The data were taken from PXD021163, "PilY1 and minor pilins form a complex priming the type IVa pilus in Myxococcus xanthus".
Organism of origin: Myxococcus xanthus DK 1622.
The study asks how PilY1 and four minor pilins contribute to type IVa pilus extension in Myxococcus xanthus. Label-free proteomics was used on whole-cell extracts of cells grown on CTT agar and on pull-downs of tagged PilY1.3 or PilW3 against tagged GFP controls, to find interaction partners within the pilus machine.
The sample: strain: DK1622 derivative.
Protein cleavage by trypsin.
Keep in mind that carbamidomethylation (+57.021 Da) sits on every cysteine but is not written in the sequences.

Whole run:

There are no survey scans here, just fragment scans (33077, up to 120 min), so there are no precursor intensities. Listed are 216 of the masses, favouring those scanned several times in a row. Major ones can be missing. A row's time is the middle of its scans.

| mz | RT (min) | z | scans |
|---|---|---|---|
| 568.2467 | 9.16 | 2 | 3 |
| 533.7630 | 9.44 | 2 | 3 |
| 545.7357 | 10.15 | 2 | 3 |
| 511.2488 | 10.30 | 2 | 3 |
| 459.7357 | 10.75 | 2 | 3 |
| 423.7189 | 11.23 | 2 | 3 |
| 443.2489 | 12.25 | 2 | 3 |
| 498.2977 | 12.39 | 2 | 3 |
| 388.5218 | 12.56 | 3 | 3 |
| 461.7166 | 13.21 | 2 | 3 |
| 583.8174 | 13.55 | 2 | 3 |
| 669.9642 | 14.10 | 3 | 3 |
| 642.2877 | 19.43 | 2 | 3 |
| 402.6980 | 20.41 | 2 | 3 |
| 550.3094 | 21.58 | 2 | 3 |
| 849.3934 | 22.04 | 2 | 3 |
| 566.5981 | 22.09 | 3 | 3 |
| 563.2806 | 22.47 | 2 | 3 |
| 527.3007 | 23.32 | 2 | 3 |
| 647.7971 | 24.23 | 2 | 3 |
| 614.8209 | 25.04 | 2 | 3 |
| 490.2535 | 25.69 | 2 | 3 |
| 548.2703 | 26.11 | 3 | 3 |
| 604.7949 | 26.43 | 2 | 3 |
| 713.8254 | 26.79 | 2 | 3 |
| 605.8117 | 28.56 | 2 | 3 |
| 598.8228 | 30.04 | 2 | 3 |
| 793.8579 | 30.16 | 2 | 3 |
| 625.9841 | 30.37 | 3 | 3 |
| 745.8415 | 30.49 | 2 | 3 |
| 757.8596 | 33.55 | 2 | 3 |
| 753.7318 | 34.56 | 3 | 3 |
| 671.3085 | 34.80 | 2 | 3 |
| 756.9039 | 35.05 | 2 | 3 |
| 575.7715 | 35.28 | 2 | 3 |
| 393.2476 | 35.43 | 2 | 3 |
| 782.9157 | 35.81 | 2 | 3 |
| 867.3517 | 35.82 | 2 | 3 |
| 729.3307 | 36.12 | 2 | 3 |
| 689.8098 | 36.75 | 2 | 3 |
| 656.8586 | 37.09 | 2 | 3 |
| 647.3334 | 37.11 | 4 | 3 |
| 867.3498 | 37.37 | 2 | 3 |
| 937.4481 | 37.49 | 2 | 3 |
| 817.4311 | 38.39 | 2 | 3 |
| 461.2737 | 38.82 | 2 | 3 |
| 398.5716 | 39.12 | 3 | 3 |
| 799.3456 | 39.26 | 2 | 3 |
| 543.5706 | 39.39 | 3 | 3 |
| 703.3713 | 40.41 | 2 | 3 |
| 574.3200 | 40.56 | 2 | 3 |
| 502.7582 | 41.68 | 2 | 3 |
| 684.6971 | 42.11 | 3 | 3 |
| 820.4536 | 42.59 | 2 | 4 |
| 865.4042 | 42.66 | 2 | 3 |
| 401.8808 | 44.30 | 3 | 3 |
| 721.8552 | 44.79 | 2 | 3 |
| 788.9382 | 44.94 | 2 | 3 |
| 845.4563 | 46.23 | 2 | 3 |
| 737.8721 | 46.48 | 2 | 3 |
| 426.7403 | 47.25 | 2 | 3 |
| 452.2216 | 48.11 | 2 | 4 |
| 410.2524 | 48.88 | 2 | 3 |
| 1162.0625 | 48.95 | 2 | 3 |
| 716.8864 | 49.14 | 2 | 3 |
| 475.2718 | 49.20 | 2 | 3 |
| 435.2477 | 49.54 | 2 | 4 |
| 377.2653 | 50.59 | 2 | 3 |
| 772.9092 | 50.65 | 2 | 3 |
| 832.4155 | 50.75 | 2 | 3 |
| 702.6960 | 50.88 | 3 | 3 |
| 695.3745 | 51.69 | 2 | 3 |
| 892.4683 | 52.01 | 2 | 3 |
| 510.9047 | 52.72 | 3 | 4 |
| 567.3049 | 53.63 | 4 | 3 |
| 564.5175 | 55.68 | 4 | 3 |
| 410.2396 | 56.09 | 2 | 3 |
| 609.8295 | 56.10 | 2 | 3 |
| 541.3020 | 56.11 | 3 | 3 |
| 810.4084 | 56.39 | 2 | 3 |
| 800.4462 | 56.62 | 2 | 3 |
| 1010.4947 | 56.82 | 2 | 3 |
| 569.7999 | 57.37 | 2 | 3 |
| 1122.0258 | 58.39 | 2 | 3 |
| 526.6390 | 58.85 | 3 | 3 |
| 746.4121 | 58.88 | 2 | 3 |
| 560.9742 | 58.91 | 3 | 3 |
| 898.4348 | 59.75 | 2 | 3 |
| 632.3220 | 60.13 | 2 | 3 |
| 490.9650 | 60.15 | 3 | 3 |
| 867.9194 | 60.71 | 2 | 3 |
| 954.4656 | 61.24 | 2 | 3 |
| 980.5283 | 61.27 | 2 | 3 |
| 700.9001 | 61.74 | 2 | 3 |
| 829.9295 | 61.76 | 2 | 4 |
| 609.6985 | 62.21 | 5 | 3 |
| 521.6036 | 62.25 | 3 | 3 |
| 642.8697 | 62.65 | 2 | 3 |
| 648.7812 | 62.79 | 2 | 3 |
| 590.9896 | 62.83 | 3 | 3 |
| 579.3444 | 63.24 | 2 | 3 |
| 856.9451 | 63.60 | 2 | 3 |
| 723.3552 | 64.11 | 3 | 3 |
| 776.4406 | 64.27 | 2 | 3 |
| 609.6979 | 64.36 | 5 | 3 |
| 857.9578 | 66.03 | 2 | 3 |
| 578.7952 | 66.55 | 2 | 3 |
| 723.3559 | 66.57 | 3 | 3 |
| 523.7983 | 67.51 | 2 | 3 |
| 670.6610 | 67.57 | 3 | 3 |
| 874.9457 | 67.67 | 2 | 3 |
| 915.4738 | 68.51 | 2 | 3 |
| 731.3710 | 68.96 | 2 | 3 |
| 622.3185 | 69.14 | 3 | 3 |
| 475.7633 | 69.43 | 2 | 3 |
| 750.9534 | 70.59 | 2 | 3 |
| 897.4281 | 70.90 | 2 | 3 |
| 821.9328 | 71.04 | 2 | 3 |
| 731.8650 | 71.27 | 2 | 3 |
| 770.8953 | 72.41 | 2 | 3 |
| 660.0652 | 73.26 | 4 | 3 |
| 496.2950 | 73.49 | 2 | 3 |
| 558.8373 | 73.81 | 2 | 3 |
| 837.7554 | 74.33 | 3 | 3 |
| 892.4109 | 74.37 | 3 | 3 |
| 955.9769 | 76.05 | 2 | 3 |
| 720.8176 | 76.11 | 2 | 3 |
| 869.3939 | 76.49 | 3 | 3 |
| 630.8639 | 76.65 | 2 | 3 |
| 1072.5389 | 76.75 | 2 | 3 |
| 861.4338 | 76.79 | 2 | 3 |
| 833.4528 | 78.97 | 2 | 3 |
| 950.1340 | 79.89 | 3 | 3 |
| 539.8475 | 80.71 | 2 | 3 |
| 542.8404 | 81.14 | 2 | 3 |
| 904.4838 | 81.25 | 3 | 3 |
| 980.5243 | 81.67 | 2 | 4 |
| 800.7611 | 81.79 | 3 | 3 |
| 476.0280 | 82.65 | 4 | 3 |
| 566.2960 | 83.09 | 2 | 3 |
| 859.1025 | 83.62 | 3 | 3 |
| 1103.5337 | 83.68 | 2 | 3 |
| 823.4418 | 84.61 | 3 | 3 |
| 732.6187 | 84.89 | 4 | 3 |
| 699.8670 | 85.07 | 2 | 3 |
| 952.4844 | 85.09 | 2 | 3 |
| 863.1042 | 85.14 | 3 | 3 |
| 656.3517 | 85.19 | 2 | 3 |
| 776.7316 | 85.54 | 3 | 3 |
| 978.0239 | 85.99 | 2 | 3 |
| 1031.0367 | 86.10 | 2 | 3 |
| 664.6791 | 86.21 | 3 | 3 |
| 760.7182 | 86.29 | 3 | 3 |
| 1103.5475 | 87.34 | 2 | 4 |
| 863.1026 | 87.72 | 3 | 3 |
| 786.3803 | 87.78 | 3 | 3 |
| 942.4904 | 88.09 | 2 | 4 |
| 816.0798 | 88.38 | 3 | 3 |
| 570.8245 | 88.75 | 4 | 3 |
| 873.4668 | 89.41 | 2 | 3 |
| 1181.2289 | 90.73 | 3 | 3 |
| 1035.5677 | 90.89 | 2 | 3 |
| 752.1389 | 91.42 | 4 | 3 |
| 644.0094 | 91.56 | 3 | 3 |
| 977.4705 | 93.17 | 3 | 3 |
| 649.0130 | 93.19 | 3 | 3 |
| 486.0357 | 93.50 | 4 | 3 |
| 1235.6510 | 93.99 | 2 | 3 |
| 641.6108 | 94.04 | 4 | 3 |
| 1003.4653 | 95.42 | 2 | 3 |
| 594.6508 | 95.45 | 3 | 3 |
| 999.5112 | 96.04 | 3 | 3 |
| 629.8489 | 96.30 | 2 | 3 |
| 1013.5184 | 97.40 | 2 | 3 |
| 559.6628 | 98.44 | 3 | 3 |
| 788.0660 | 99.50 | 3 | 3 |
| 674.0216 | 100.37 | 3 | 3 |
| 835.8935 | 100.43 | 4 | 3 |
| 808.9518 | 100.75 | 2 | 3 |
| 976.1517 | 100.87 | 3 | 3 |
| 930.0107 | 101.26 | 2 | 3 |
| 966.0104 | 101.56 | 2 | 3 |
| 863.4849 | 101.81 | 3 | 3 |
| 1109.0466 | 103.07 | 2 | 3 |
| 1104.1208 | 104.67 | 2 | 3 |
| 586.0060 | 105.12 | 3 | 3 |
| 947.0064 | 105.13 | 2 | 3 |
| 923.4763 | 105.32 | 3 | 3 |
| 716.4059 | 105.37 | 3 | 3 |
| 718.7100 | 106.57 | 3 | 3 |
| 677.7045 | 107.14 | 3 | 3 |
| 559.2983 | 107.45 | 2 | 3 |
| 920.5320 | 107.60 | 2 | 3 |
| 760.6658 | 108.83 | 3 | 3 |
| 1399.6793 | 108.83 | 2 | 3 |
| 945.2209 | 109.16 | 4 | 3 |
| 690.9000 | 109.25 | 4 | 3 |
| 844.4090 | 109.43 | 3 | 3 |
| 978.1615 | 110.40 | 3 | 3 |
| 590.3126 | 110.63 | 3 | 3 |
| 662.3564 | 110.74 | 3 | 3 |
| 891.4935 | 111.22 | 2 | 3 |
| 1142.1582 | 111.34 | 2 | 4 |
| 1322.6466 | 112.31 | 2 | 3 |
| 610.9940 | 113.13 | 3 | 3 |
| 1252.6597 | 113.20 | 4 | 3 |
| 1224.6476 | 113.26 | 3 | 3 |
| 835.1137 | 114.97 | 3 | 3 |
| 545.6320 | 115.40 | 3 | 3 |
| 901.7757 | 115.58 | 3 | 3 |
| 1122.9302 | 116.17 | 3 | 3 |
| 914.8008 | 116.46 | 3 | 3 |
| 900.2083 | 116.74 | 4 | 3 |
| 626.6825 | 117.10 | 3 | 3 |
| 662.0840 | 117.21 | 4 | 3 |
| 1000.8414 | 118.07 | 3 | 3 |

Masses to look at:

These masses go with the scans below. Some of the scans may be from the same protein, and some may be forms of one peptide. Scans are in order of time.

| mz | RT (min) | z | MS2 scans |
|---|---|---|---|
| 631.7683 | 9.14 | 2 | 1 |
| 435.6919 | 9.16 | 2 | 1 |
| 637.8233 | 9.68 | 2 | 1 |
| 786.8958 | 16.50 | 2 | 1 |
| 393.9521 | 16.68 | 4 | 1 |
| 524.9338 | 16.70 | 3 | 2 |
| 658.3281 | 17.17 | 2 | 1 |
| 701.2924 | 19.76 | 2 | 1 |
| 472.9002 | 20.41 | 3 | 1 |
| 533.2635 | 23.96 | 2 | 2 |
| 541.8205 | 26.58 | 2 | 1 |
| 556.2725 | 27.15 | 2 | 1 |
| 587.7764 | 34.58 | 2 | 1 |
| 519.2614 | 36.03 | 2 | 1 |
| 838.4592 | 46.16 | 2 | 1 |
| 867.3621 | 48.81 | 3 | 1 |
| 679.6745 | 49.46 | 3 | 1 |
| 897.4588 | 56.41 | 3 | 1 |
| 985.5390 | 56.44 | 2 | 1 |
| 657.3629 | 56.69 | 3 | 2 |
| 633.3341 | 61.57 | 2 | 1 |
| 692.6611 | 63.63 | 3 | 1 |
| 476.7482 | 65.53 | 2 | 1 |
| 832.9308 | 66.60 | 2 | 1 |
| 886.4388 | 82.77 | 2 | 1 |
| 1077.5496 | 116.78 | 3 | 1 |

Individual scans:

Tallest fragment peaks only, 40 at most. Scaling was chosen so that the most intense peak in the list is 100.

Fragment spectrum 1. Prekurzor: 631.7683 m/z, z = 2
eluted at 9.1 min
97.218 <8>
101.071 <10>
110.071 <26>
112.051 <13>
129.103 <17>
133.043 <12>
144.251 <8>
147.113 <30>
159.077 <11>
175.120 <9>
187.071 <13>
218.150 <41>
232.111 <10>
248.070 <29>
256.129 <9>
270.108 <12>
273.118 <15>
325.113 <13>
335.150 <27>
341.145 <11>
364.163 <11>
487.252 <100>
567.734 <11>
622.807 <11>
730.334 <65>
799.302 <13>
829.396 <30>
Potential peptides:
- ADSCVNEPGDAK - near certain, 99%
From: OmpA domain protein (MXAN_4799, Q1D313)
Fragment annotation: 129.103 (y1-H2O), 133.043 (imm(C(cam))), 147.113 (y1), 159.077 (a2), 187.071 (b2), 218.150 (y2), 248.070 (internal SC), 270.108 (internal PGD), 341.145 (internal NEP), 487.252 (y5), 730.334 (y7), 829.396 (y8)

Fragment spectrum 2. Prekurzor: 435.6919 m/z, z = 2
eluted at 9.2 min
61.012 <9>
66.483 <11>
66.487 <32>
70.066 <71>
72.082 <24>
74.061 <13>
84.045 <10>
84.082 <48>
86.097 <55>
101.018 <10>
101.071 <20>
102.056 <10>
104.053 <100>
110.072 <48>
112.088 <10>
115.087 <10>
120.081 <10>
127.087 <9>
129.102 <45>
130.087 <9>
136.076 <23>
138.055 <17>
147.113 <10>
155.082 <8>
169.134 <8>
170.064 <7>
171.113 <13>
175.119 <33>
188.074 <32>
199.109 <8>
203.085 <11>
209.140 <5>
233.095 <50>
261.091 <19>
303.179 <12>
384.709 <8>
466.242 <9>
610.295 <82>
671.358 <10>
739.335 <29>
Potential peptides:
- MEGSYAGR - likely, 80%
From: DUF3137 domain-containing protein (MXAN_0957, Q1DDQ5), if the peptide is right
Fragment annotation: 84.045 (imm(E-H2O)), 102.056 (imm(E)), 104.053 (imm(M)), 112.088 (imm(R-NH3)), 136.076 (imm(Y)), 175.119 (y1), 233.095 (a2), 261.091 (b2), 303.179 (y3), 466.242 (y4), 610.295 (y6), 739.335 (y7)

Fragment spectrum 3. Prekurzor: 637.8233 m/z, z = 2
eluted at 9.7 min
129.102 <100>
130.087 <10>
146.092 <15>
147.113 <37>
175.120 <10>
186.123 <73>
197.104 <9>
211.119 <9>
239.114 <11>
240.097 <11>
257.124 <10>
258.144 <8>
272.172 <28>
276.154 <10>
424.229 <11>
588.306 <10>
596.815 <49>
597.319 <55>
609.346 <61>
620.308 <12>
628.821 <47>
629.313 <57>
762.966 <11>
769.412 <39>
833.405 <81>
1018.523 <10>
Potential peptides:
- QQGKPEAM(+15.99)LEK - very likely, 90%
From: Elongation factor Ts (tsf, Q1D1I0)
Fragment annotation: 129.102 (y1-H2O), 130.087 (y1-NH3), 147.113 (y1), 239.114 (b2-H2O), 240.097 (b2-NH3), 257.124 (b2), 258.144 (y2-H2O), 276.154 (y2), 424.229 (b4-H2O), 628.821 (prec-H2O^2), 629.313 (prec-NH3^2), 769.412 (y7-CH4SO), 833.405 (y7), 1018.523 (y9)

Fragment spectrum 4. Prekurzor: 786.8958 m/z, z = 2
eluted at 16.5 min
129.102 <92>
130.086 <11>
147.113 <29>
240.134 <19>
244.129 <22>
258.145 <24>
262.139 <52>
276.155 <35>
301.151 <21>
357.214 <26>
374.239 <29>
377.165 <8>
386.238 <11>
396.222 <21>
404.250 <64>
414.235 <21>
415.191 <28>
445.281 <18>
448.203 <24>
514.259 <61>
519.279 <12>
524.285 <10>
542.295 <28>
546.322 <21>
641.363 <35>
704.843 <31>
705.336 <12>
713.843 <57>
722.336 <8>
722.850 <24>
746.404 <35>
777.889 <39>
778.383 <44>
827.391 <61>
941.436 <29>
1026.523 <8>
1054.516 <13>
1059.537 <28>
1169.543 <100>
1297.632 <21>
Potential peptides:
- REEVPTDNLDKEK - near certain, 99%
From: Elongation factor Ts (tsf, Q1D1I0)
Fragment annotation: 129.102 (y1-H2O), 130.086 (y1-NH3), 147.113 (y1), 244.129 (internal DK), 258.145 (y2-H2O), 276.155 (y2), 357.214 (internal LDK), 386.238 (y3-H2O), 404.250 (y3), 415.191 (b3), 514.259 (b4), 519.279 (y4), 704.843 (b12-H2O^2), 705.336 (b12-NH3^2), 713.843 (b12^2), 746.404 (y6), 777.889 (prec-H2O^2), 778.383 (prec-NH3^2), 827.391 (b7), 941.436 (b8), 1026.523 (a9), 1054.516 (b9), 1059.537 (y9), 1169.543 (b10), 1297.632 (b11)

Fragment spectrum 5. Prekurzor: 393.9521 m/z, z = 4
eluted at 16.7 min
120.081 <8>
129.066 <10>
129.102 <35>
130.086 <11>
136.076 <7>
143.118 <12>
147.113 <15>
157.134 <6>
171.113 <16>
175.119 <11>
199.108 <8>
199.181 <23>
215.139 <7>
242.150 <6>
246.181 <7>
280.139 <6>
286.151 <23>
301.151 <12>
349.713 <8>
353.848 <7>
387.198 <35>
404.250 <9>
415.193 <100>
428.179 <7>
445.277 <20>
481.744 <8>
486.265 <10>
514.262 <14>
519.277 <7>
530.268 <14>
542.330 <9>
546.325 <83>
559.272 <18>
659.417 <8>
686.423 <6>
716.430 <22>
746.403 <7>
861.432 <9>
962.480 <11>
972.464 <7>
The same neutral mass as scan 4, in a different charge state and at about the same time. Shared peaks include that scan's b3, b4, y1, y3, y4 and y6.
Potential peptides:
- REEVPTDNLDKEK - near certain, 99%
From: Elongation factor Ts (tsf, Q1D1I0)
Fragment annotation: 129.102 (y1-H2O), 130.086 (y1-NH3), 147.113 (y1), 171.113 (internal PT-CO), 199.108 (internal PT), 286.151 (b2), 353.848 (y9^3), 387.198 (a3), 404.250 (y3), 415.193 (b3), 428.179 (internal PTDN), 481.744 (y8^2), 486.265 (a4), 514.262 (b4), 519.277 (y4), 530.268 (y9^2), 746.403 (y6), 861.432 (y7), 962.480 (y8)
Probably co-isolated: AGITAQVK, 2+, precursor 394.24. Ions: 129.066 (b2), 242.150 (b3), 246.181 (y2), 445.277 (y4), 546.325 (y5), 716.430 (y7)

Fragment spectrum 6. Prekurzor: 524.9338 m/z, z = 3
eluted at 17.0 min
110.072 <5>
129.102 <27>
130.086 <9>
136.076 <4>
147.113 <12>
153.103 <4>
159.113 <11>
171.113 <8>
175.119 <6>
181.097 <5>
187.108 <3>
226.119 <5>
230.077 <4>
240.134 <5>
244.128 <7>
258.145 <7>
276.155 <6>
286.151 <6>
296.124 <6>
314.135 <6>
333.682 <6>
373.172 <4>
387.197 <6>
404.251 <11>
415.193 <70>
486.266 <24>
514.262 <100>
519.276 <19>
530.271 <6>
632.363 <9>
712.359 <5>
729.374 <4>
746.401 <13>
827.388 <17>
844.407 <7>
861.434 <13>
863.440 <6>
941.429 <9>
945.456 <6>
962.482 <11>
Same neutral mass as scan 5, at another charge and at about the same time. Recurring here: that scan's b4, y1, y3, y4, y6, y7, y8 and y9^2.
Potential peptides:
- REEVPTDNLDKEK - near certain, 99%
From: Elongation factor Ts (tsf, Q1D1I0)
Fragment annotation: 129.102 (y1-H2O), 130.086 (y1-NH3), 147.113 (y1), 230.077 (internal DN), 244.128 (internal DK), 258.145 (y2-H2O), 276.155 (y2), 286.151 (b2), 296.124 (internal PTD-H2O), 314.135 (internal PTD), 373.172 (internal DKE), 387.197 (a3), 404.251 (y3), 415.193 (b3), 486.266 (a4), 514.262 (b4), 519.276 (y4), 530.271 (y9^2), 632.363 (y5), 712.359 (b6), 729.374 (y6-NH3), 746.401 (y6), 827.388 (b7), 844.407 (y7-NH3), 861.434 (y7), 941.429 (b8), 945.456 (y8-NH3), 962.482 (y8)

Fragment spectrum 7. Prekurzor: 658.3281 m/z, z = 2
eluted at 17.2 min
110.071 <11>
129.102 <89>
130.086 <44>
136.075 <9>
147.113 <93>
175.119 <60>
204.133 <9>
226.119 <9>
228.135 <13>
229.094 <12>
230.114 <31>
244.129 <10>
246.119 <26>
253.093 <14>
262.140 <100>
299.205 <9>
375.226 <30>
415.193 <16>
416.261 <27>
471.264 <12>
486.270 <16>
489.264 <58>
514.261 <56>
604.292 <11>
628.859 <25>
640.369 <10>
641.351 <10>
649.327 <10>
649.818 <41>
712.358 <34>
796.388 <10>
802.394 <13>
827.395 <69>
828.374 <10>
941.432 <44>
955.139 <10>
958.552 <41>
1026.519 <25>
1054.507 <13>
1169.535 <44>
Relative to scan 4, this peptide measures about 257.14 Da lighter. Shared peaks include scan 4's b3, b4, b7, b8, b9, b10 and y1. Moved by the same mass: scan 4's y4 to 262.140 (y2 here), y6 to 489.264 (y4 here), y9 to 802.394 (y7 here).
Potential peptides:
- REEVPTDNLDK - near certain, 99%
From: Elongation factor Ts (tsf, Q1D1I0)
Fragment annotation: 129.102 (y1-H2O), 130.086 (y1-NH3), 147.113 (y1), 228.135 (internal NL), 244.129 (y2-H2O), 262.140 (y2), 375.226 (y3), 415.193 (b3), 471.264 (y4-H2O), 486.270 (a4), 489.264 (y4), 514.261 (b4), 604.292 (y5), 649.327 (prec-H2O^2), 649.818 (prec-NH3^2), 712.358 (b6), 802.394 (y7), 827.395 (b7), 941.432 (b8), 1026.519 (a9), 1054.507 (b9), 1169.535 (b10)

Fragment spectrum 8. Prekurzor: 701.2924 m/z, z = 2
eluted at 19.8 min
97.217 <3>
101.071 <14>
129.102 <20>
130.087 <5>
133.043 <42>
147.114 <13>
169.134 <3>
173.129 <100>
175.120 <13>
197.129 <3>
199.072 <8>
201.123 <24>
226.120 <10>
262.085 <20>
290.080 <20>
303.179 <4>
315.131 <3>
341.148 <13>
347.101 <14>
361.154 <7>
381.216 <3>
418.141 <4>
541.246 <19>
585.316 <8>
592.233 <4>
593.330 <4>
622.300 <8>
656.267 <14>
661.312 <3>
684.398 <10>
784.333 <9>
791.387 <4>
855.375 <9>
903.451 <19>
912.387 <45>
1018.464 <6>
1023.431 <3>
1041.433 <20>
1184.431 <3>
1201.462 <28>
Potential peptides:
- TVCEGAQDCSFK - near certain, 99%
From: Lipoprotein (MXAN_5228, Q1D1U3)
Fragment annotation: 101.071 (imm(Q)), 129.102 (y1-H2O), 130.087 (y1-NH3), 133.043 (imm(C(cam))), 147.114 (y1), 173.129 (a2), 201.123 (b2), 262.085 (internal CE-CO), 290.080 (internal CE), 315.131 (internal AQD), 347.101 (internal CEG), 361.154 (b3), 381.216 (y3), 418.141 (internal CEGA), 541.246 (y4), 592.233 (y10-H2O^2), 656.267 (y5), 784.333 (y6), 855.375 (y7), 912.387 (y8), 1023.431 (y9-H2O), 1041.433 (y9), 1184.431 (y10-NH3), 1201.462 (y10)

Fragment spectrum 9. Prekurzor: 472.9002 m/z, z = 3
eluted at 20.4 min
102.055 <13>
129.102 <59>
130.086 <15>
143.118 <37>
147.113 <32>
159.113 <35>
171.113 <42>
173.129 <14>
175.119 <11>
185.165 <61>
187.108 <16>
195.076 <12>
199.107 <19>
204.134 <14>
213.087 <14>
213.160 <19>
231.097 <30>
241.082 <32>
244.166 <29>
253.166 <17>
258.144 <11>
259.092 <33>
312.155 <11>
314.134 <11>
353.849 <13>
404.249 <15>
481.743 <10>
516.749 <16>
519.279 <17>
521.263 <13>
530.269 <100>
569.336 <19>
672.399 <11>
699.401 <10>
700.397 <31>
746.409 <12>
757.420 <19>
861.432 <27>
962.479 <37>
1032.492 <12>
Compared with scan 4, this peptide measures about 156.10 Da lighter. Shared peaks include scan 4's y1, y3, y4 and y6. Moved by the same mass: that scan's b3 to 259.092 (b2 here).
Potential peptides:
- EEVPTDNLDKEK - near certain, 99%
From: Elongation factor Ts (tsf, Q1D1I0)
Fragment annotation: 102.055 (a1), 129.102 (y1-H2O), 130.086 (y1-NH3), 147.113 (y1), 171.113 (internal PT-CO), 199.107 (internal PT), 231.097 (a2), 241.082 (b2-H2O), 258.144 (y2-H2O), 259.092 (b2), 314.134 (internal PTD), 353.849 (y9^3), 404.249 (y3), 481.743 (y8^2), 519.279 (y4), 521.263 (y9-H2O^2), 530.269 (y9^2), 746.409 (y6), 861.432 (y7), 962.479 (y8)

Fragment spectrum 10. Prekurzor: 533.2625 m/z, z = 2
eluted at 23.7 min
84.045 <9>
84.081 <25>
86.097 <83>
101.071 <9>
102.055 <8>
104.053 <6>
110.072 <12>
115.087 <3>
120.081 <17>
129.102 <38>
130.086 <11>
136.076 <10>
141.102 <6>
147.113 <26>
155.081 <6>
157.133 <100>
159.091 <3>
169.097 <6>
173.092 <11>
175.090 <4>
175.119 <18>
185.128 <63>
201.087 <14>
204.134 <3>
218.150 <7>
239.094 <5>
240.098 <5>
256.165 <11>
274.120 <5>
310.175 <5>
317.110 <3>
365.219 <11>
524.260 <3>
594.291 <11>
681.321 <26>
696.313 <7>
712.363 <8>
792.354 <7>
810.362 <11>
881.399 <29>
Potential peptides:
- ALAESGGDFAK - near certain, 99%
From: Elongation factor Ts (tsf, Q1D1I0)
Fragment annotation: 84.045 (imm(E-H2O)), 84.081 (imm(K-NH3)), 86.097 (imm(L/I)), 102.055 (imm(E)), 120.081 (imm(F)), 129.102 (y1-H2O), 130.086 (y1-NH3), 147.113 (y1), 157.133 (a2), 173.092 (internal AE-CO), 185.128 (b2), 201.087 (internal AE), 218.150 (y2), 256.165 (b3), 317.110 (internal SGGD), 365.219 (y3), 524.260 (prec-H2O^2), 594.291 (y6), 681.321 (y7), 792.354 (y8-H2O), 810.362 (y8), 881.399 (y9)

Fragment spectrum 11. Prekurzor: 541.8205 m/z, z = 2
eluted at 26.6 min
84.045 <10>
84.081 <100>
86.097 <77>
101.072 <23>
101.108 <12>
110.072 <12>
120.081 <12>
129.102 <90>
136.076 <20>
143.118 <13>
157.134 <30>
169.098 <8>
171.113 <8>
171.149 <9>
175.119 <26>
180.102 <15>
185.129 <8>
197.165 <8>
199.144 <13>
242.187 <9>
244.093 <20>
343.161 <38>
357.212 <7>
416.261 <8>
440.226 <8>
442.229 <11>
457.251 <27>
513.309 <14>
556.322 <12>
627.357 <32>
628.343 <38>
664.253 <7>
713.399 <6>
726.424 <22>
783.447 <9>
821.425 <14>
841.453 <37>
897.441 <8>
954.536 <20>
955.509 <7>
Potential peptides:
- KLDVAVPANR - near certain, 99%
From: Metallo-beta-lactamase family protein (MXAN_0179, Q1DFW1)
Fragment annotation: 84.081 (imm(K-NH3)), 86.097 (imm(L/I)), 101.108 (a1), 175.119 (y1), 242.187 (b2), 357.212 (b3), 440.226 (y4-NH3), 457.251 (y4), 556.322 (y5), 627.357 (y6), 726.424 (y7), 841.453 (y8), 954.536 (y9)

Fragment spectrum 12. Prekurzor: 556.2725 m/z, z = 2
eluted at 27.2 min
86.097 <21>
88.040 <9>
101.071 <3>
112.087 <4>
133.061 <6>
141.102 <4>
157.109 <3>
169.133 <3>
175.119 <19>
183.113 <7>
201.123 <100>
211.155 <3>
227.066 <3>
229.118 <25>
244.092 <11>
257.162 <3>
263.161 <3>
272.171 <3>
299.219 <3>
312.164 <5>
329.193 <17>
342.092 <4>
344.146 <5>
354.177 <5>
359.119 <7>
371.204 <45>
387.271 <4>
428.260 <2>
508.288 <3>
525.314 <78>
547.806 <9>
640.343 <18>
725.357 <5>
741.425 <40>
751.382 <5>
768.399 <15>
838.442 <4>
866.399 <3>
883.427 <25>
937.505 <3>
Potential peptides:
- DLDQDPVGPR - near certain, 99%
From: ABC transporter, ATP-binding protein (MXAN_0554, Q1DEV0)
Fragment annotation: 86.097 (imm(L/I)), 88.040 (a1), 101.071 (imm(Q)), 112.087 (imm(R-NH3)), 157.109 (y1-H2O), 175.119 (y1), 201.123 (a2), 229.118 (b2), 244.092 (internal DQ), 263.161 (y5^2), 272.171 (y2), 312.164 (y3-NH3), 329.193 (y3), 344.146 (b3), 359.119 (internal DQD), 428.260 (y4), 508.288 (y5-NH3), 525.314 (y5), 640.343 (y6), 768.399 (y7), 866.399 (y8-NH3), 883.427 (y8)

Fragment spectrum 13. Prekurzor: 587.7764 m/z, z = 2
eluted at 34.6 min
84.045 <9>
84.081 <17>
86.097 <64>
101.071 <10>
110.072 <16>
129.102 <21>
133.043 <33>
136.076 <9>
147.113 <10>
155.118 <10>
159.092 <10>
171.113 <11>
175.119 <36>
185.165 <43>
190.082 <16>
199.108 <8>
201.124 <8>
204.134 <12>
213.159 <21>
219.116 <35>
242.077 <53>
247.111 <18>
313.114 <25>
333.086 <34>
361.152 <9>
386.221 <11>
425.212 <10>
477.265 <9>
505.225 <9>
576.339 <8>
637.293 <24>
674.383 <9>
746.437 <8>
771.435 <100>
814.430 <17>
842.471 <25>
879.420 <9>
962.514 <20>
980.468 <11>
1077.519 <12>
Potential peptides:
- DGCAPSGELLR - very likely, 90%
From: ABC transporter, ATP-binding protein (MXAN_0554, Q1DEV0)
Fragment annotation: 84.045 (imm(E-H2O)), 86.097 (imm(L/I)), 133.043 (imm(C(cam))), 175.119 (y1), 333.086 (b3), 386.221 (y7^2), 674.383 (y6), 771.435 (y7), 842.471 (y8)
Probably co-isolated: VLSEAVVTTAGK, 2+, precursor 587.84. Ions: 147.113 (y1), 204.134 (y2), 213.159 (b2), 477.265 (y5), 576.339 (y6), 746.437 (y8), 962.514 (y10)

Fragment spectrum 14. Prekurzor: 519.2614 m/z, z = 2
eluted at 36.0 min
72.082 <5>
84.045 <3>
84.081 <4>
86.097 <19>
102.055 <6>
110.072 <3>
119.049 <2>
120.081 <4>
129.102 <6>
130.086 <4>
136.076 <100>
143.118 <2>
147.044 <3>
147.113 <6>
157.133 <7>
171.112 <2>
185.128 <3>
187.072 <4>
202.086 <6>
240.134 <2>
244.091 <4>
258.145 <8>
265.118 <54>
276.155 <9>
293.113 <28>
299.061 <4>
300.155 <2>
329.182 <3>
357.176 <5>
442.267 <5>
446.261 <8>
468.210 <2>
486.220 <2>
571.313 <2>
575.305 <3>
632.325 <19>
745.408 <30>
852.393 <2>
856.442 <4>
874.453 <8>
Potential peptides:
- YELGEGIEK - near certain, 99%
From: Elongation factor Ts (tsf, Q1D1I0)
Fragment annotation: 84.045 (imm(E-H2O)), 84.081 (imm(K-NH3)), 86.097 (imm(L/I)), 102.055 (imm(E)), 129.102 (y1-H2O), 130.086 (y1-NH3), 136.076 (imm(Y)), 143.118 (internal LG-CO), 147.113 (y1), 171.112 (internal LG), 187.072 (internal GE), 244.091 (internal GEG), 258.145 (y2-H2O), 265.118 (a2), 276.155 (y2), 293.113 (b2), 300.155 (internal ELG), 357.176 (internal LGEG), 446.261 (y4), 575.305 (y5), 632.325 (y6), 745.408 (y7), 856.442 (y8-H2O), 874.453 (y8)

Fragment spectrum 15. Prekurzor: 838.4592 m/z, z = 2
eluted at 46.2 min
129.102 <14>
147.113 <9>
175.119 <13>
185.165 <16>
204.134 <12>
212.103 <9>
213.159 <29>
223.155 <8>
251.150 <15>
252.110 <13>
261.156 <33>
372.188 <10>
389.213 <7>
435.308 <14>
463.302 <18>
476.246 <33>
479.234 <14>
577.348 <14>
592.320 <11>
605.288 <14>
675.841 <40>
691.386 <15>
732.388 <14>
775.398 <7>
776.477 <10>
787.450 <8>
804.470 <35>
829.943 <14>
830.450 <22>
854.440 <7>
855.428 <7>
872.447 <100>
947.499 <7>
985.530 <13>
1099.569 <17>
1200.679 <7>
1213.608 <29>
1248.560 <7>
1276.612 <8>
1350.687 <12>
Potential peptides:
- VLLHNNLPGLESQGGK - near certain, 99%
From: Transcription factor zinc-finger domain-containing protein (MXAN_4910, Q1D2Q6)
Fragment annotation: 129.102 (y1-H2O), 147.113 (y1), 185.165 (a2), 204.134 (y2), 213.159 (b2), 223.155 (internal LH-CO), 251.150 (internal LH), 252.110 (internal HN), 261.156 (y3), 372.188 (y4-NH3), 389.213 (y4), 435.308 (a4), 463.302 (b4), 476.246 (y5), 479.234 (internal LHNN), 577.348 (b5), 592.320 (b11-NH3^2), 605.288 (y6), 675.841 (y13^2), 691.386 (b6), 732.388 (y14^2), 775.398 (y8), 776.477 (a7), 787.450 (b7-NH3), 804.470 (b7), 829.943 (prec-NH3^2), 830.450 (prec-NH3^2 M+1), 854.440 (y9-H2O), 855.428 (y9-NH3), 872.447 (y9), 985.530 (y10), 1099.569 (y11), 1200.679 (b11), 1213.608 (y12), 1350.687 (y13)

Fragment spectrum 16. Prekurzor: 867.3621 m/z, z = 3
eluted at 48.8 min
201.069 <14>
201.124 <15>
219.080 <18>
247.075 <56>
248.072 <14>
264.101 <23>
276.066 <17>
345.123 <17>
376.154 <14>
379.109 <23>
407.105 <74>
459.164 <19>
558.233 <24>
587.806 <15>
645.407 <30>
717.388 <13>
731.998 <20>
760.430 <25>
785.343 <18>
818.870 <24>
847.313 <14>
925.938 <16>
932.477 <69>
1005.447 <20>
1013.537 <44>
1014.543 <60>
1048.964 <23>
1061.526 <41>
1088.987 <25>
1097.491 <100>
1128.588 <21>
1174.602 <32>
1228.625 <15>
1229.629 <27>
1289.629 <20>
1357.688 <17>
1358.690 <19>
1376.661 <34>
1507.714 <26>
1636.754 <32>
Potential peptides:
- MDCPSCNVEMSDLEGDDQTLRK - near certain, 99%
From: Transcription factor zinc-finger domain-containing protein (MXAN_4910, Q1D2Q6)
Fragment annotation: 219.080 (a2), 247.075 (b2), 248.072 (internal SC), 276.066 (internal DC), 345.123 (internal CPS), 379.109 (a3), 407.105 (b3), 459.164 (internal PSCN), 558.233 (internal PSCNV), 587.806 (y10^2), 645.407 (y5), 731.998 (y19^3), 760.430 (y6), 785.343 (y20^3), 818.870 (y14^2), 932.477 (y8), 1005.447 (y17^2), 1048.964 (y18^2), 1061.526 (y9), 1088.987 (y19-NH3^2), 1097.491 (y19^2), 1174.602 (y10), 1289.629 (y11), 1376.661 (y12), 1507.714 (y13), 1636.754 (y14)
Probably co-isolated: DIM(+15.99)GATNPAQAAEGTIR, 2+, precursor 866.42. Ions: 376.154 (b3), 717.388 (y7), 1013.537 (y10), 1228.625 (y12)

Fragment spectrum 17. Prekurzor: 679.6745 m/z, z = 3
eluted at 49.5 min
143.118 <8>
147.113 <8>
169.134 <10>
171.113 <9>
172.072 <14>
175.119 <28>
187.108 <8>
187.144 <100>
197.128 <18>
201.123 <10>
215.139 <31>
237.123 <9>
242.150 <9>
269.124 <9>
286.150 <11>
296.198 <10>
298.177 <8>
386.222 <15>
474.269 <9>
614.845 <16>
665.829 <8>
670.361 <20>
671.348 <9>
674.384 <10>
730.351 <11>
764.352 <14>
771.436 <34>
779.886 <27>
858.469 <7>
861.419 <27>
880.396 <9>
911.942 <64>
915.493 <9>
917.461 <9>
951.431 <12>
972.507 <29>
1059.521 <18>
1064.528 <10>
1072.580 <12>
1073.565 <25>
Compared with scan 13, this peptide measures about 862.46 Da heavier. The peaks in common include scan 13's y1, y6, y7 and y7^2.
Potential peptides:
- TLTYVERDGCAPSGELLR - near certain, 99%
From: ABC transporter, ATP-binding protein (MXAN_0554, Q1DEV0)
Fragment annotation: 175.119 (y1), 187.144 (a2), 197.128 (b2-H2O), 215.139 (b2), 286.150 (internal ER), 298.177 (b3-H2O), 386.222 (y7^2), 665.829 (y12^2), 674.384 (y6), 730.351 (y13^2), 771.436 (y7), 779.886 (y14^2), 861.419 (y15^2), 911.942 (y16^2), 1059.521 (y10)

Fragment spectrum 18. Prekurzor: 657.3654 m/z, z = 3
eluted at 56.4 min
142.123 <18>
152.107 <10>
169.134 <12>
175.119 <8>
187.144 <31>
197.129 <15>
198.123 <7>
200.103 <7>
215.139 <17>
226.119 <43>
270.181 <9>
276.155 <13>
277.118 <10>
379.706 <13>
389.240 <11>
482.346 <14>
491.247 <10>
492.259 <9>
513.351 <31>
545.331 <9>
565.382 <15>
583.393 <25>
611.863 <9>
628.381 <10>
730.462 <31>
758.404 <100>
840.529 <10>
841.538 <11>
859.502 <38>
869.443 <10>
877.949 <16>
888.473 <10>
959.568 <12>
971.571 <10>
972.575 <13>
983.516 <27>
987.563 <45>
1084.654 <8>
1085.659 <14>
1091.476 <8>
Potential peptides:
- RVIITFEQPQPGLSEAGK - very likely, 90%
From: ABC transporter, ATP-binding protein (MXAN_0554, Q1DEV0)
Fragment annotation: 187.144 (internal IT-CO), 197.129 (internal IT-H2O), 198.123 (internal QP-CO), 215.139 (internal IT), 226.119 (internal QP), 277.118 (internal FE), 379.706 (y8^2), 482.346 (b4), 491.247 (y5), 492.259 (y10^2), 565.382 (b5-H2O), 583.393 (b5), 730.462 (b6), 758.404 (y8), 859.502 (b7), 869.443 (y9-NH3), 959.568 (a8), 983.516 (y10), 987.563 (b8)

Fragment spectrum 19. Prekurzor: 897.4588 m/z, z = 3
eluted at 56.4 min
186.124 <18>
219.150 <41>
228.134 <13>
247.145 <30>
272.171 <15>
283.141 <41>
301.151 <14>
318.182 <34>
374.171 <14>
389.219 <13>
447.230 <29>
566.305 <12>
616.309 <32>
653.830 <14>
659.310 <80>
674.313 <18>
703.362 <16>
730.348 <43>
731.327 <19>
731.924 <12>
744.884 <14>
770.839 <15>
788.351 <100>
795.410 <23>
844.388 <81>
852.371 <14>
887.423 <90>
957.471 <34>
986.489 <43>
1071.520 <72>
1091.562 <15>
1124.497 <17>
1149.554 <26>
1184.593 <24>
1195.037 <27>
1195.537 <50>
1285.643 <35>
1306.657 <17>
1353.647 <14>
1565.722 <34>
Potential peptides:
- FVAAPTHAPAQTNVTINLNAPDANSR - near certain, 99%
From: Lipoprotein (MXAN_5228, Q1D1U3)
Fragment annotation: 219.150 (a2), 228.134 (internal IN), 247.145 (b2), 283.141 (internal NAP), 318.182 (b3), 389.219 (b4), 447.230 (y4), 653.830 (b13^2), 659.310 (y6), 703.362 (b14^2), 730.348 (y7), 744.884 (b15-H2O^2), 795.410 (b8), 844.388 (y8), 957.471 (y9), 1071.520 (y10), 1091.562 (b11), 1184.593 (y11), 1285.643 (y12), 1306.657 (b13)
Probably co-isolated: DGKPFEPDHTPDGFYVVGDTENPR, 3+, precursor 897.08. Ions: 272.171 (y2), 301.151 (b3), 616.309 (y5), 674.313 (b6), 731.327 (y6), 788.351 (y7), 887.423 (y8), 986.489 (y9), 1124.497 (b10), 1149.554 (y10), 1353.647 (y12), 1565.722 (y14)

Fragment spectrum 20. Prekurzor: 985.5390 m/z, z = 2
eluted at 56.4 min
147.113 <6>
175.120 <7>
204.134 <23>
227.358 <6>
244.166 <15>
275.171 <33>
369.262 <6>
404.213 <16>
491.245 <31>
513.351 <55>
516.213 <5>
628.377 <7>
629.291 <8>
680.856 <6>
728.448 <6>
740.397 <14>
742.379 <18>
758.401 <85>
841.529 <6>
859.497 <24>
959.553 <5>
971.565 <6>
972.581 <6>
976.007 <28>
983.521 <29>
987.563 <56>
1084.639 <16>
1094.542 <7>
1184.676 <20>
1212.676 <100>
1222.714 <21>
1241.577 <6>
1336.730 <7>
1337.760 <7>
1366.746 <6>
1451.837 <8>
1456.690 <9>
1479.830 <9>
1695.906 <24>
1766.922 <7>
The same neutral mass as scan 18, at another charge and at about the same time. Shared peaks include scan 18's b7, b8, y5, y8 and y10.
Potential peptides:
- RVIITFEQPQPGLSEAGK - near certain, 99%
From: ABC transporter, ATP-binding protein (MXAN_0554, Q1DEV0)
Fragment annotation: 147.113 (y1), 204.134 (y2), 275.171 (y3), 369.262 (b3), 404.213 (y4), 491.245 (y5), 740.397 (y8-H2O), 758.401 (y8), 859.497 (b7), 983.521 (y10), 987.563 (b8), 1094.542 (y11-NH3), 1184.676 (a10), 1212.676 (b10), 1366.746 (b12), 1451.837 (a13), 1479.830 (b13), 1695.906 (b15), 1766.922 (b16)

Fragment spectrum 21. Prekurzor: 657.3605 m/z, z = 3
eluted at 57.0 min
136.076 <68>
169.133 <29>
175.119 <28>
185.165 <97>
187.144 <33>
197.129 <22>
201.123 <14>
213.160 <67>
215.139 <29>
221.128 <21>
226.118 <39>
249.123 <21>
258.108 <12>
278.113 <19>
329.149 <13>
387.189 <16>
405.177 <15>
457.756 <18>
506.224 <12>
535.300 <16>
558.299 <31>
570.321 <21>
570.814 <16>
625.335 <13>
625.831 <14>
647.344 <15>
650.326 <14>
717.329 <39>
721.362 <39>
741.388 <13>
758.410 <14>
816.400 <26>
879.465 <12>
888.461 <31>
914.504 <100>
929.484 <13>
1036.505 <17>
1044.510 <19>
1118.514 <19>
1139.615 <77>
Potential peptides:
- VIITFEQPQPGLSEAGKR - very likely, 90%
From: ABC transporter, ATP-binding protein (MXAN_0554, Q1DEV0)
Fragment annotation: 175.119 (y1), 185.165 (a2), 187.144 (internal IT-CO), 197.129 (internal IT-H2O), 201.123 (internal LS), 213.160 (b2), 215.139 (internal IT), 221.128 (internal TF-CO), 226.118 (internal QP), 249.123 (internal TF), 258.108 (internal EQ), 387.189 (internal GLSE), 405.177 (internal FEQ), 457.756 (y9^2), 506.224 (internal TFEQ), 625.335 (y12-H2O^2), 625.831 (y12-NH3^2), 647.344 (y6), 879.465 (y16^2), 914.504 (y9), 1139.615 (y11)

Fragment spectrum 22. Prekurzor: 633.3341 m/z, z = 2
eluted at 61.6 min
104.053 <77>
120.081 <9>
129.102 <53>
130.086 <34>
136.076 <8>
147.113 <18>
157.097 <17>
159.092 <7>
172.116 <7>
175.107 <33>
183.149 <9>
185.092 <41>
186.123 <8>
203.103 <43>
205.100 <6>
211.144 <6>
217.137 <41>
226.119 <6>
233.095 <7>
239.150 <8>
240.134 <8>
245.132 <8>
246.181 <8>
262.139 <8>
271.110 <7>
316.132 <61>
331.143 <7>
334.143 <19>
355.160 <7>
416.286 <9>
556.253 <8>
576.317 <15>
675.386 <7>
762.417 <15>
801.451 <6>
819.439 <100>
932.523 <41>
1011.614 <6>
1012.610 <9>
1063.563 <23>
Potential peptides:
- TTMIGSVCGLVK - near certain, 99%
From: ABC transporter, ATP-binding protein (MXAN_0554, Q1DEV0)
Fragment annotation: 104.053 (imm(M)), 129.102 (y1-H2O), 130.086 (y1-NH3), 147.113 (y1), 175.107 (a2), 185.092 (b2-H2O), 203.103 (b2), 205.100 (internal TM-CO), 217.137 (internal MI-CO), 233.095 (internal TM), 245.132 (internal MI), 246.181 (y2), 316.132 (b3-H2O), 331.143 (internal CGL), 334.143 (b3), 416.286 (y4), 576.317 (y5), 675.386 (y6), 762.417 (y7), 819.439 (y8), 932.523 (y9), 1063.563 (y10)

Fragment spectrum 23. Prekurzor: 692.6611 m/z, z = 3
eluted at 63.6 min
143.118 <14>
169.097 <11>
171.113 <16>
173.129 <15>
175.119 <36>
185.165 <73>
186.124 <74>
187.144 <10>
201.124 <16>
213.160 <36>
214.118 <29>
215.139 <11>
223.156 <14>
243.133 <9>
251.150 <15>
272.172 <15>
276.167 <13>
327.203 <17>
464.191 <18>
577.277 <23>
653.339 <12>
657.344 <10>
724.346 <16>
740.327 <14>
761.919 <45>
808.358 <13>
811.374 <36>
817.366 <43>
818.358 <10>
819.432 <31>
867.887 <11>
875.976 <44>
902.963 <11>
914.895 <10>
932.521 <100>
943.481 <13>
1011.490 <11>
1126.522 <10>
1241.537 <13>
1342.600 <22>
Potential peptides:
- VLETPGHTDDSLSFLCER - near certain, 99%
From: Metallo-beta-lactamase family protein (MXAN_0179, Q1DFW1)
Fragment annotation: 175.119 (y1), 185.165 (a2), 213.160 (b2), 464.191 (y3), 577.277 (y4), 724.346 (y5), 740.327 (y12^2), 808.358 (y14-H2O^2), 811.374 (y6), 817.366 (y14^2), 867.887 (y15^2), 1011.490 (y8), 1126.522 (y9), 1241.537 (y10), 1342.600 (y11)

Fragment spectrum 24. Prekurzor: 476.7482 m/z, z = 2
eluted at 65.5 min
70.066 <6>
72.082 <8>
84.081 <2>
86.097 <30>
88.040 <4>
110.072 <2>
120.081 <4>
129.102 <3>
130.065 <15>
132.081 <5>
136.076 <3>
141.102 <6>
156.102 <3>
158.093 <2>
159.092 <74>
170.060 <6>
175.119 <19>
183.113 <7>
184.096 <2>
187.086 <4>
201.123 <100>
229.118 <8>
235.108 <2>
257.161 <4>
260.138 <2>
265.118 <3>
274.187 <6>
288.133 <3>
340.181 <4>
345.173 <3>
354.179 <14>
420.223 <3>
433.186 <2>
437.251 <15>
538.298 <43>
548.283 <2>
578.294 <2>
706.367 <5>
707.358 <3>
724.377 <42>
Potential peptides:
- DLWTYVR - near certain, 99%
From: ABC transporter, ATP-binding protein (MXAN_0554, Q1DEV0)
Fragment annotation: 72.082 (imm(V)), 86.097 (imm(L/I)), 88.040 (a1), 136.076 (imm(Y)), 158.093 (y1-NH3), 159.092 (imm(W)), 175.119 (y1), 201.123 (a2), 229.118 (b2), 257.161 (y2-NH3), 260.138 (internal WT-CO), 265.118 (internal TY), 274.187 (y2), 288.133 (internal WT), 354.179 (y5-NH3^2), 420.223 (y3-NH3), 437.251 (y3), 538.298 (y4), 706.367 (y5-H2O), 724.377 (y5)

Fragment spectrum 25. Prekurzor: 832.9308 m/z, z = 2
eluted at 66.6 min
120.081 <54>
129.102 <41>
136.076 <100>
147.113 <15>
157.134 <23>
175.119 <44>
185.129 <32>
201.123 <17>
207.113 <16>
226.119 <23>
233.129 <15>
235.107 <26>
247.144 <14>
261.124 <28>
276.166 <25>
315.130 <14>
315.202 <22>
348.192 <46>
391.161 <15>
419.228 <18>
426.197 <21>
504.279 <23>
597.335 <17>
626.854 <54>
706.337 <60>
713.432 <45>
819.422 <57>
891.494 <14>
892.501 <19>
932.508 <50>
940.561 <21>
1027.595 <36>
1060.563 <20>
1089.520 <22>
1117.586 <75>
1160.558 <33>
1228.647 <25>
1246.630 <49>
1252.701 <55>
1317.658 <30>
Potential peptides:
- ALYAEGQLISDVETR - near certain, 99%
From: ABC transporter, ATP-binding protein (MXAN_0554, Q1DEV0)
Fragment annotation: 136.076 (imm(Y)), 157.134 (a2), 175.119 (y1), 185.129 (b2), 201.123 (internal IS), 207.113 (internal YA-CO), 235.107 (internal YA), 276.166 (y2), 315.130 (internal EGQ), 348.192 (b3), 419.228 (b4), 504.279 (y4), 706.337 (y6), 819.422 (y7), 932.508 (y8), 1060.563 (y9), 1117.586 (y10), 1246.630 (y11), 1317.658 (y12)

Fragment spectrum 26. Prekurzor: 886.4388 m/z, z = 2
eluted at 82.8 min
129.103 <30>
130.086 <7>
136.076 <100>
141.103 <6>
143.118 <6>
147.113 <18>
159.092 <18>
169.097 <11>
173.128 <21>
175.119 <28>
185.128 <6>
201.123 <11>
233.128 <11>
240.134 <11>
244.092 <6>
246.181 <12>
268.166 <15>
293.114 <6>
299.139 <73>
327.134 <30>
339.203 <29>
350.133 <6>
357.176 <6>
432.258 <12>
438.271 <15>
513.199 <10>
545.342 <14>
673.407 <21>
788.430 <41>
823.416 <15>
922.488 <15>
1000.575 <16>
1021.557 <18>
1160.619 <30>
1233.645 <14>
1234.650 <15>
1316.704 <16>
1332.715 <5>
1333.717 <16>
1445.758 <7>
Potential peptides:
- YYEGVCLVDQLWVK - near certain, 99%
From: Elongation factor Ts (tsf, Q1D1I0)
Fragment annotation: 129.103 (y1-H2O), 130.086 (y1-NH3), 136.076 (imm(Y)), 147.113 (y1), 159.092 (imm(W)), 244.092 (internal DQ), 246.181 (y2), 293.114 (internal YE), 299.139 (a2), 327.134 (b2), 350.133 (internal YEG), 357.176 (internal DQL), 432.258 (y3), 513.199 (b4), 545.342 (y4), 673.407 (y5), 788.430 (y6), 1000.575 (y8), 1160.619 (y9), 1316.704 (y11), 1445.758 (y12)

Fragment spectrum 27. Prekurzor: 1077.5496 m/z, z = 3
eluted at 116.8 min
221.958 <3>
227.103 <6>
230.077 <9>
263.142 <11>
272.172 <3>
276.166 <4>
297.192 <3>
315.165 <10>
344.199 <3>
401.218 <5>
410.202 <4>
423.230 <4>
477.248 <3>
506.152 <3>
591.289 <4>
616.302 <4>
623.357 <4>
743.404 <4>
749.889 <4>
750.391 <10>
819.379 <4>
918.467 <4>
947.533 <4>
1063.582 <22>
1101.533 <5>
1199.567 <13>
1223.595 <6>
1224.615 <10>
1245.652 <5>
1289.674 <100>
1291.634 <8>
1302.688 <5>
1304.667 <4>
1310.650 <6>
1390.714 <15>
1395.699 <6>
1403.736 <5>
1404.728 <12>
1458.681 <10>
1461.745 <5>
Potential peptides:
- GDGLPAGVTSLCAPVFLNATPEPTLETVFTR - very likely, 90%
From: Lipoprotein (MXAN_4743, Q1D368)
Fragment annotation: 227.103 (internal PE), 230.077 (b3), 276.166 (y2), 344.199 (internal PVF), 423.230 (y3), 623.357 (y5), 750.391 (b9-H2O), 918.467 (y16^2), 1063.582 (y9), 1199.567 (b13), 1289.674 (y11), 1390.714 (y12), 1395.699 (b15), 1461.745 (y13)

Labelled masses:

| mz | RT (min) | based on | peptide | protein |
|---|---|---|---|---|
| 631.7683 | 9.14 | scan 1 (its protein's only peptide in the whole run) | ADSCVNEPGDAK | OmpA domain protein (Q1D313) (rests on one peptide) |
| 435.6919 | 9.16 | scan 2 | MEGSYAGR (uncertain) | DUF3137 domain-containing protein (Q1DDQ5), if the peptide is right |
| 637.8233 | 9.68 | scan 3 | QQGKPEAM(+15.99)LEK | tsf |
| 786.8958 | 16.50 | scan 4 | REEVPTDNLDKEK | tsf |
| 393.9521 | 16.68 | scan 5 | REEVPTDNLDKEK | tsf |
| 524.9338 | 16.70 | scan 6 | REEVPTDNLDKEK | tsf |
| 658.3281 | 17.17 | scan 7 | REEVPTDNLDK | tsf |
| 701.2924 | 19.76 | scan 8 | TVCEGAQDCSFK | Lipoprotein (Q1D1U3) |
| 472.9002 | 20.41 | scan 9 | EEVPTDNLDKEK | tsf |
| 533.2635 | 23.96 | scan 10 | ALAESGGDFAK | tsf |
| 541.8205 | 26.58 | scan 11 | KLDVAVPANR | Metallo-beta-lactamase family protein (Q1DFW1) |
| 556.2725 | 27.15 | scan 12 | DLDQDPVGPR | ABC transporter, ATP-binding protein (Q1DEV0) |
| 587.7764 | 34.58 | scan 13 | DGCAPSGELLR | ABC transporter, ATP-binding protein (Q1DEV0) |
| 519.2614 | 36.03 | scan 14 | YELGEGIEK | tsf |
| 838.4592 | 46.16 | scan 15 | VLLHNNLPGLESQGGK | Transcription factor zinc-finger domain-containing protein (Q1D2Q6) |
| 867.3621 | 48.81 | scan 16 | MDCPSCNVEMSDLEGDDQTLRK | Transcription factor zinc-finger domain-containing protein (Q1D2Q6) |
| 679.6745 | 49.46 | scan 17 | TLTYVERDGCAPSGELLR | ABC transporter, ATP-binding protein (Q1DEV0) |
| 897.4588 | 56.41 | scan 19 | FVAAPTHAPAQTNVTINLNAPDANSR | Lipoprotein (Q1D1U3) |
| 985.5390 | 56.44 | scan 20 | RVIITFEQPQPGLSEAGK | ABC transporter, ATP-binding protein (Q1DEV0) |
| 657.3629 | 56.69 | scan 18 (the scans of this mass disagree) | RVIITFEQPQPGLSEAGK | ABC transporter, ATP-binding protein (Q1DEV0) |
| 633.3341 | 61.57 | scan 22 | TTMIGSVCGLVK | ABC transporter, ATP-binding protein (Q1DEV0) |
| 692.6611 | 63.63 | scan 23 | VLETPGHTDDSLSFLCER | Metallo-beta-lactamase family protein (Q1DFW1) |
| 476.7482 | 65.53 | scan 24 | DLWTYVR | ABC transporter, ATP-binding protein (Q1DEV0) |
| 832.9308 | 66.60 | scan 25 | ALYAEGQLISDVETR | ABC transporter, ATP-binding protein (Q1DEV0) |
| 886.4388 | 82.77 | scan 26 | YYEGVCLVDQLWVK | tsf |
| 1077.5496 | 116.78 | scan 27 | GDGLPAGVTSLCAPVFLNATPEPTLETVFTR | Lipoprotein (Q1D368) |

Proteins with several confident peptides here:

- Scans 3, 4, 5, 6, 7, 9, 10, 14 and 26: 7 peptides of Elongation factor Ts (tsf, Q1D1I0). These scans cover residues 26-36, 111-123, 132-142, 151-164 and 193-201 of its 217 residues.
- Scans 8 and 19: 2 peptides of Lipoprotein (MXAN_5228, Q1D1U3). These scans cover residues 151-176 and 223-234 of its 275 residues.
- Scans 11 and 23: 2 peptides of Metallo-beta-lactamase family protein (MXAN_0179, Q1DFW1). These scans cover residues 106-123 and 212-221 of its 234 residues.
- Scans 12, 13, 17, 18, 20, 21, 22, 24 and 25: 8 peptides of ABC transporter, ATP-binding protein (MXAN_0554, Q1DEV0). These scans cover residues 45-56, 68-77, 172-178, 229-247 and 258-290 of its 310 residues.
- Scans 15 and 16: 2 peptides of Transcription factor zinc-finger domain-containing protein (MXAN_4910, Q1D2Q6). These scans cover residues 1-22 and 39-54 of its 129 residues.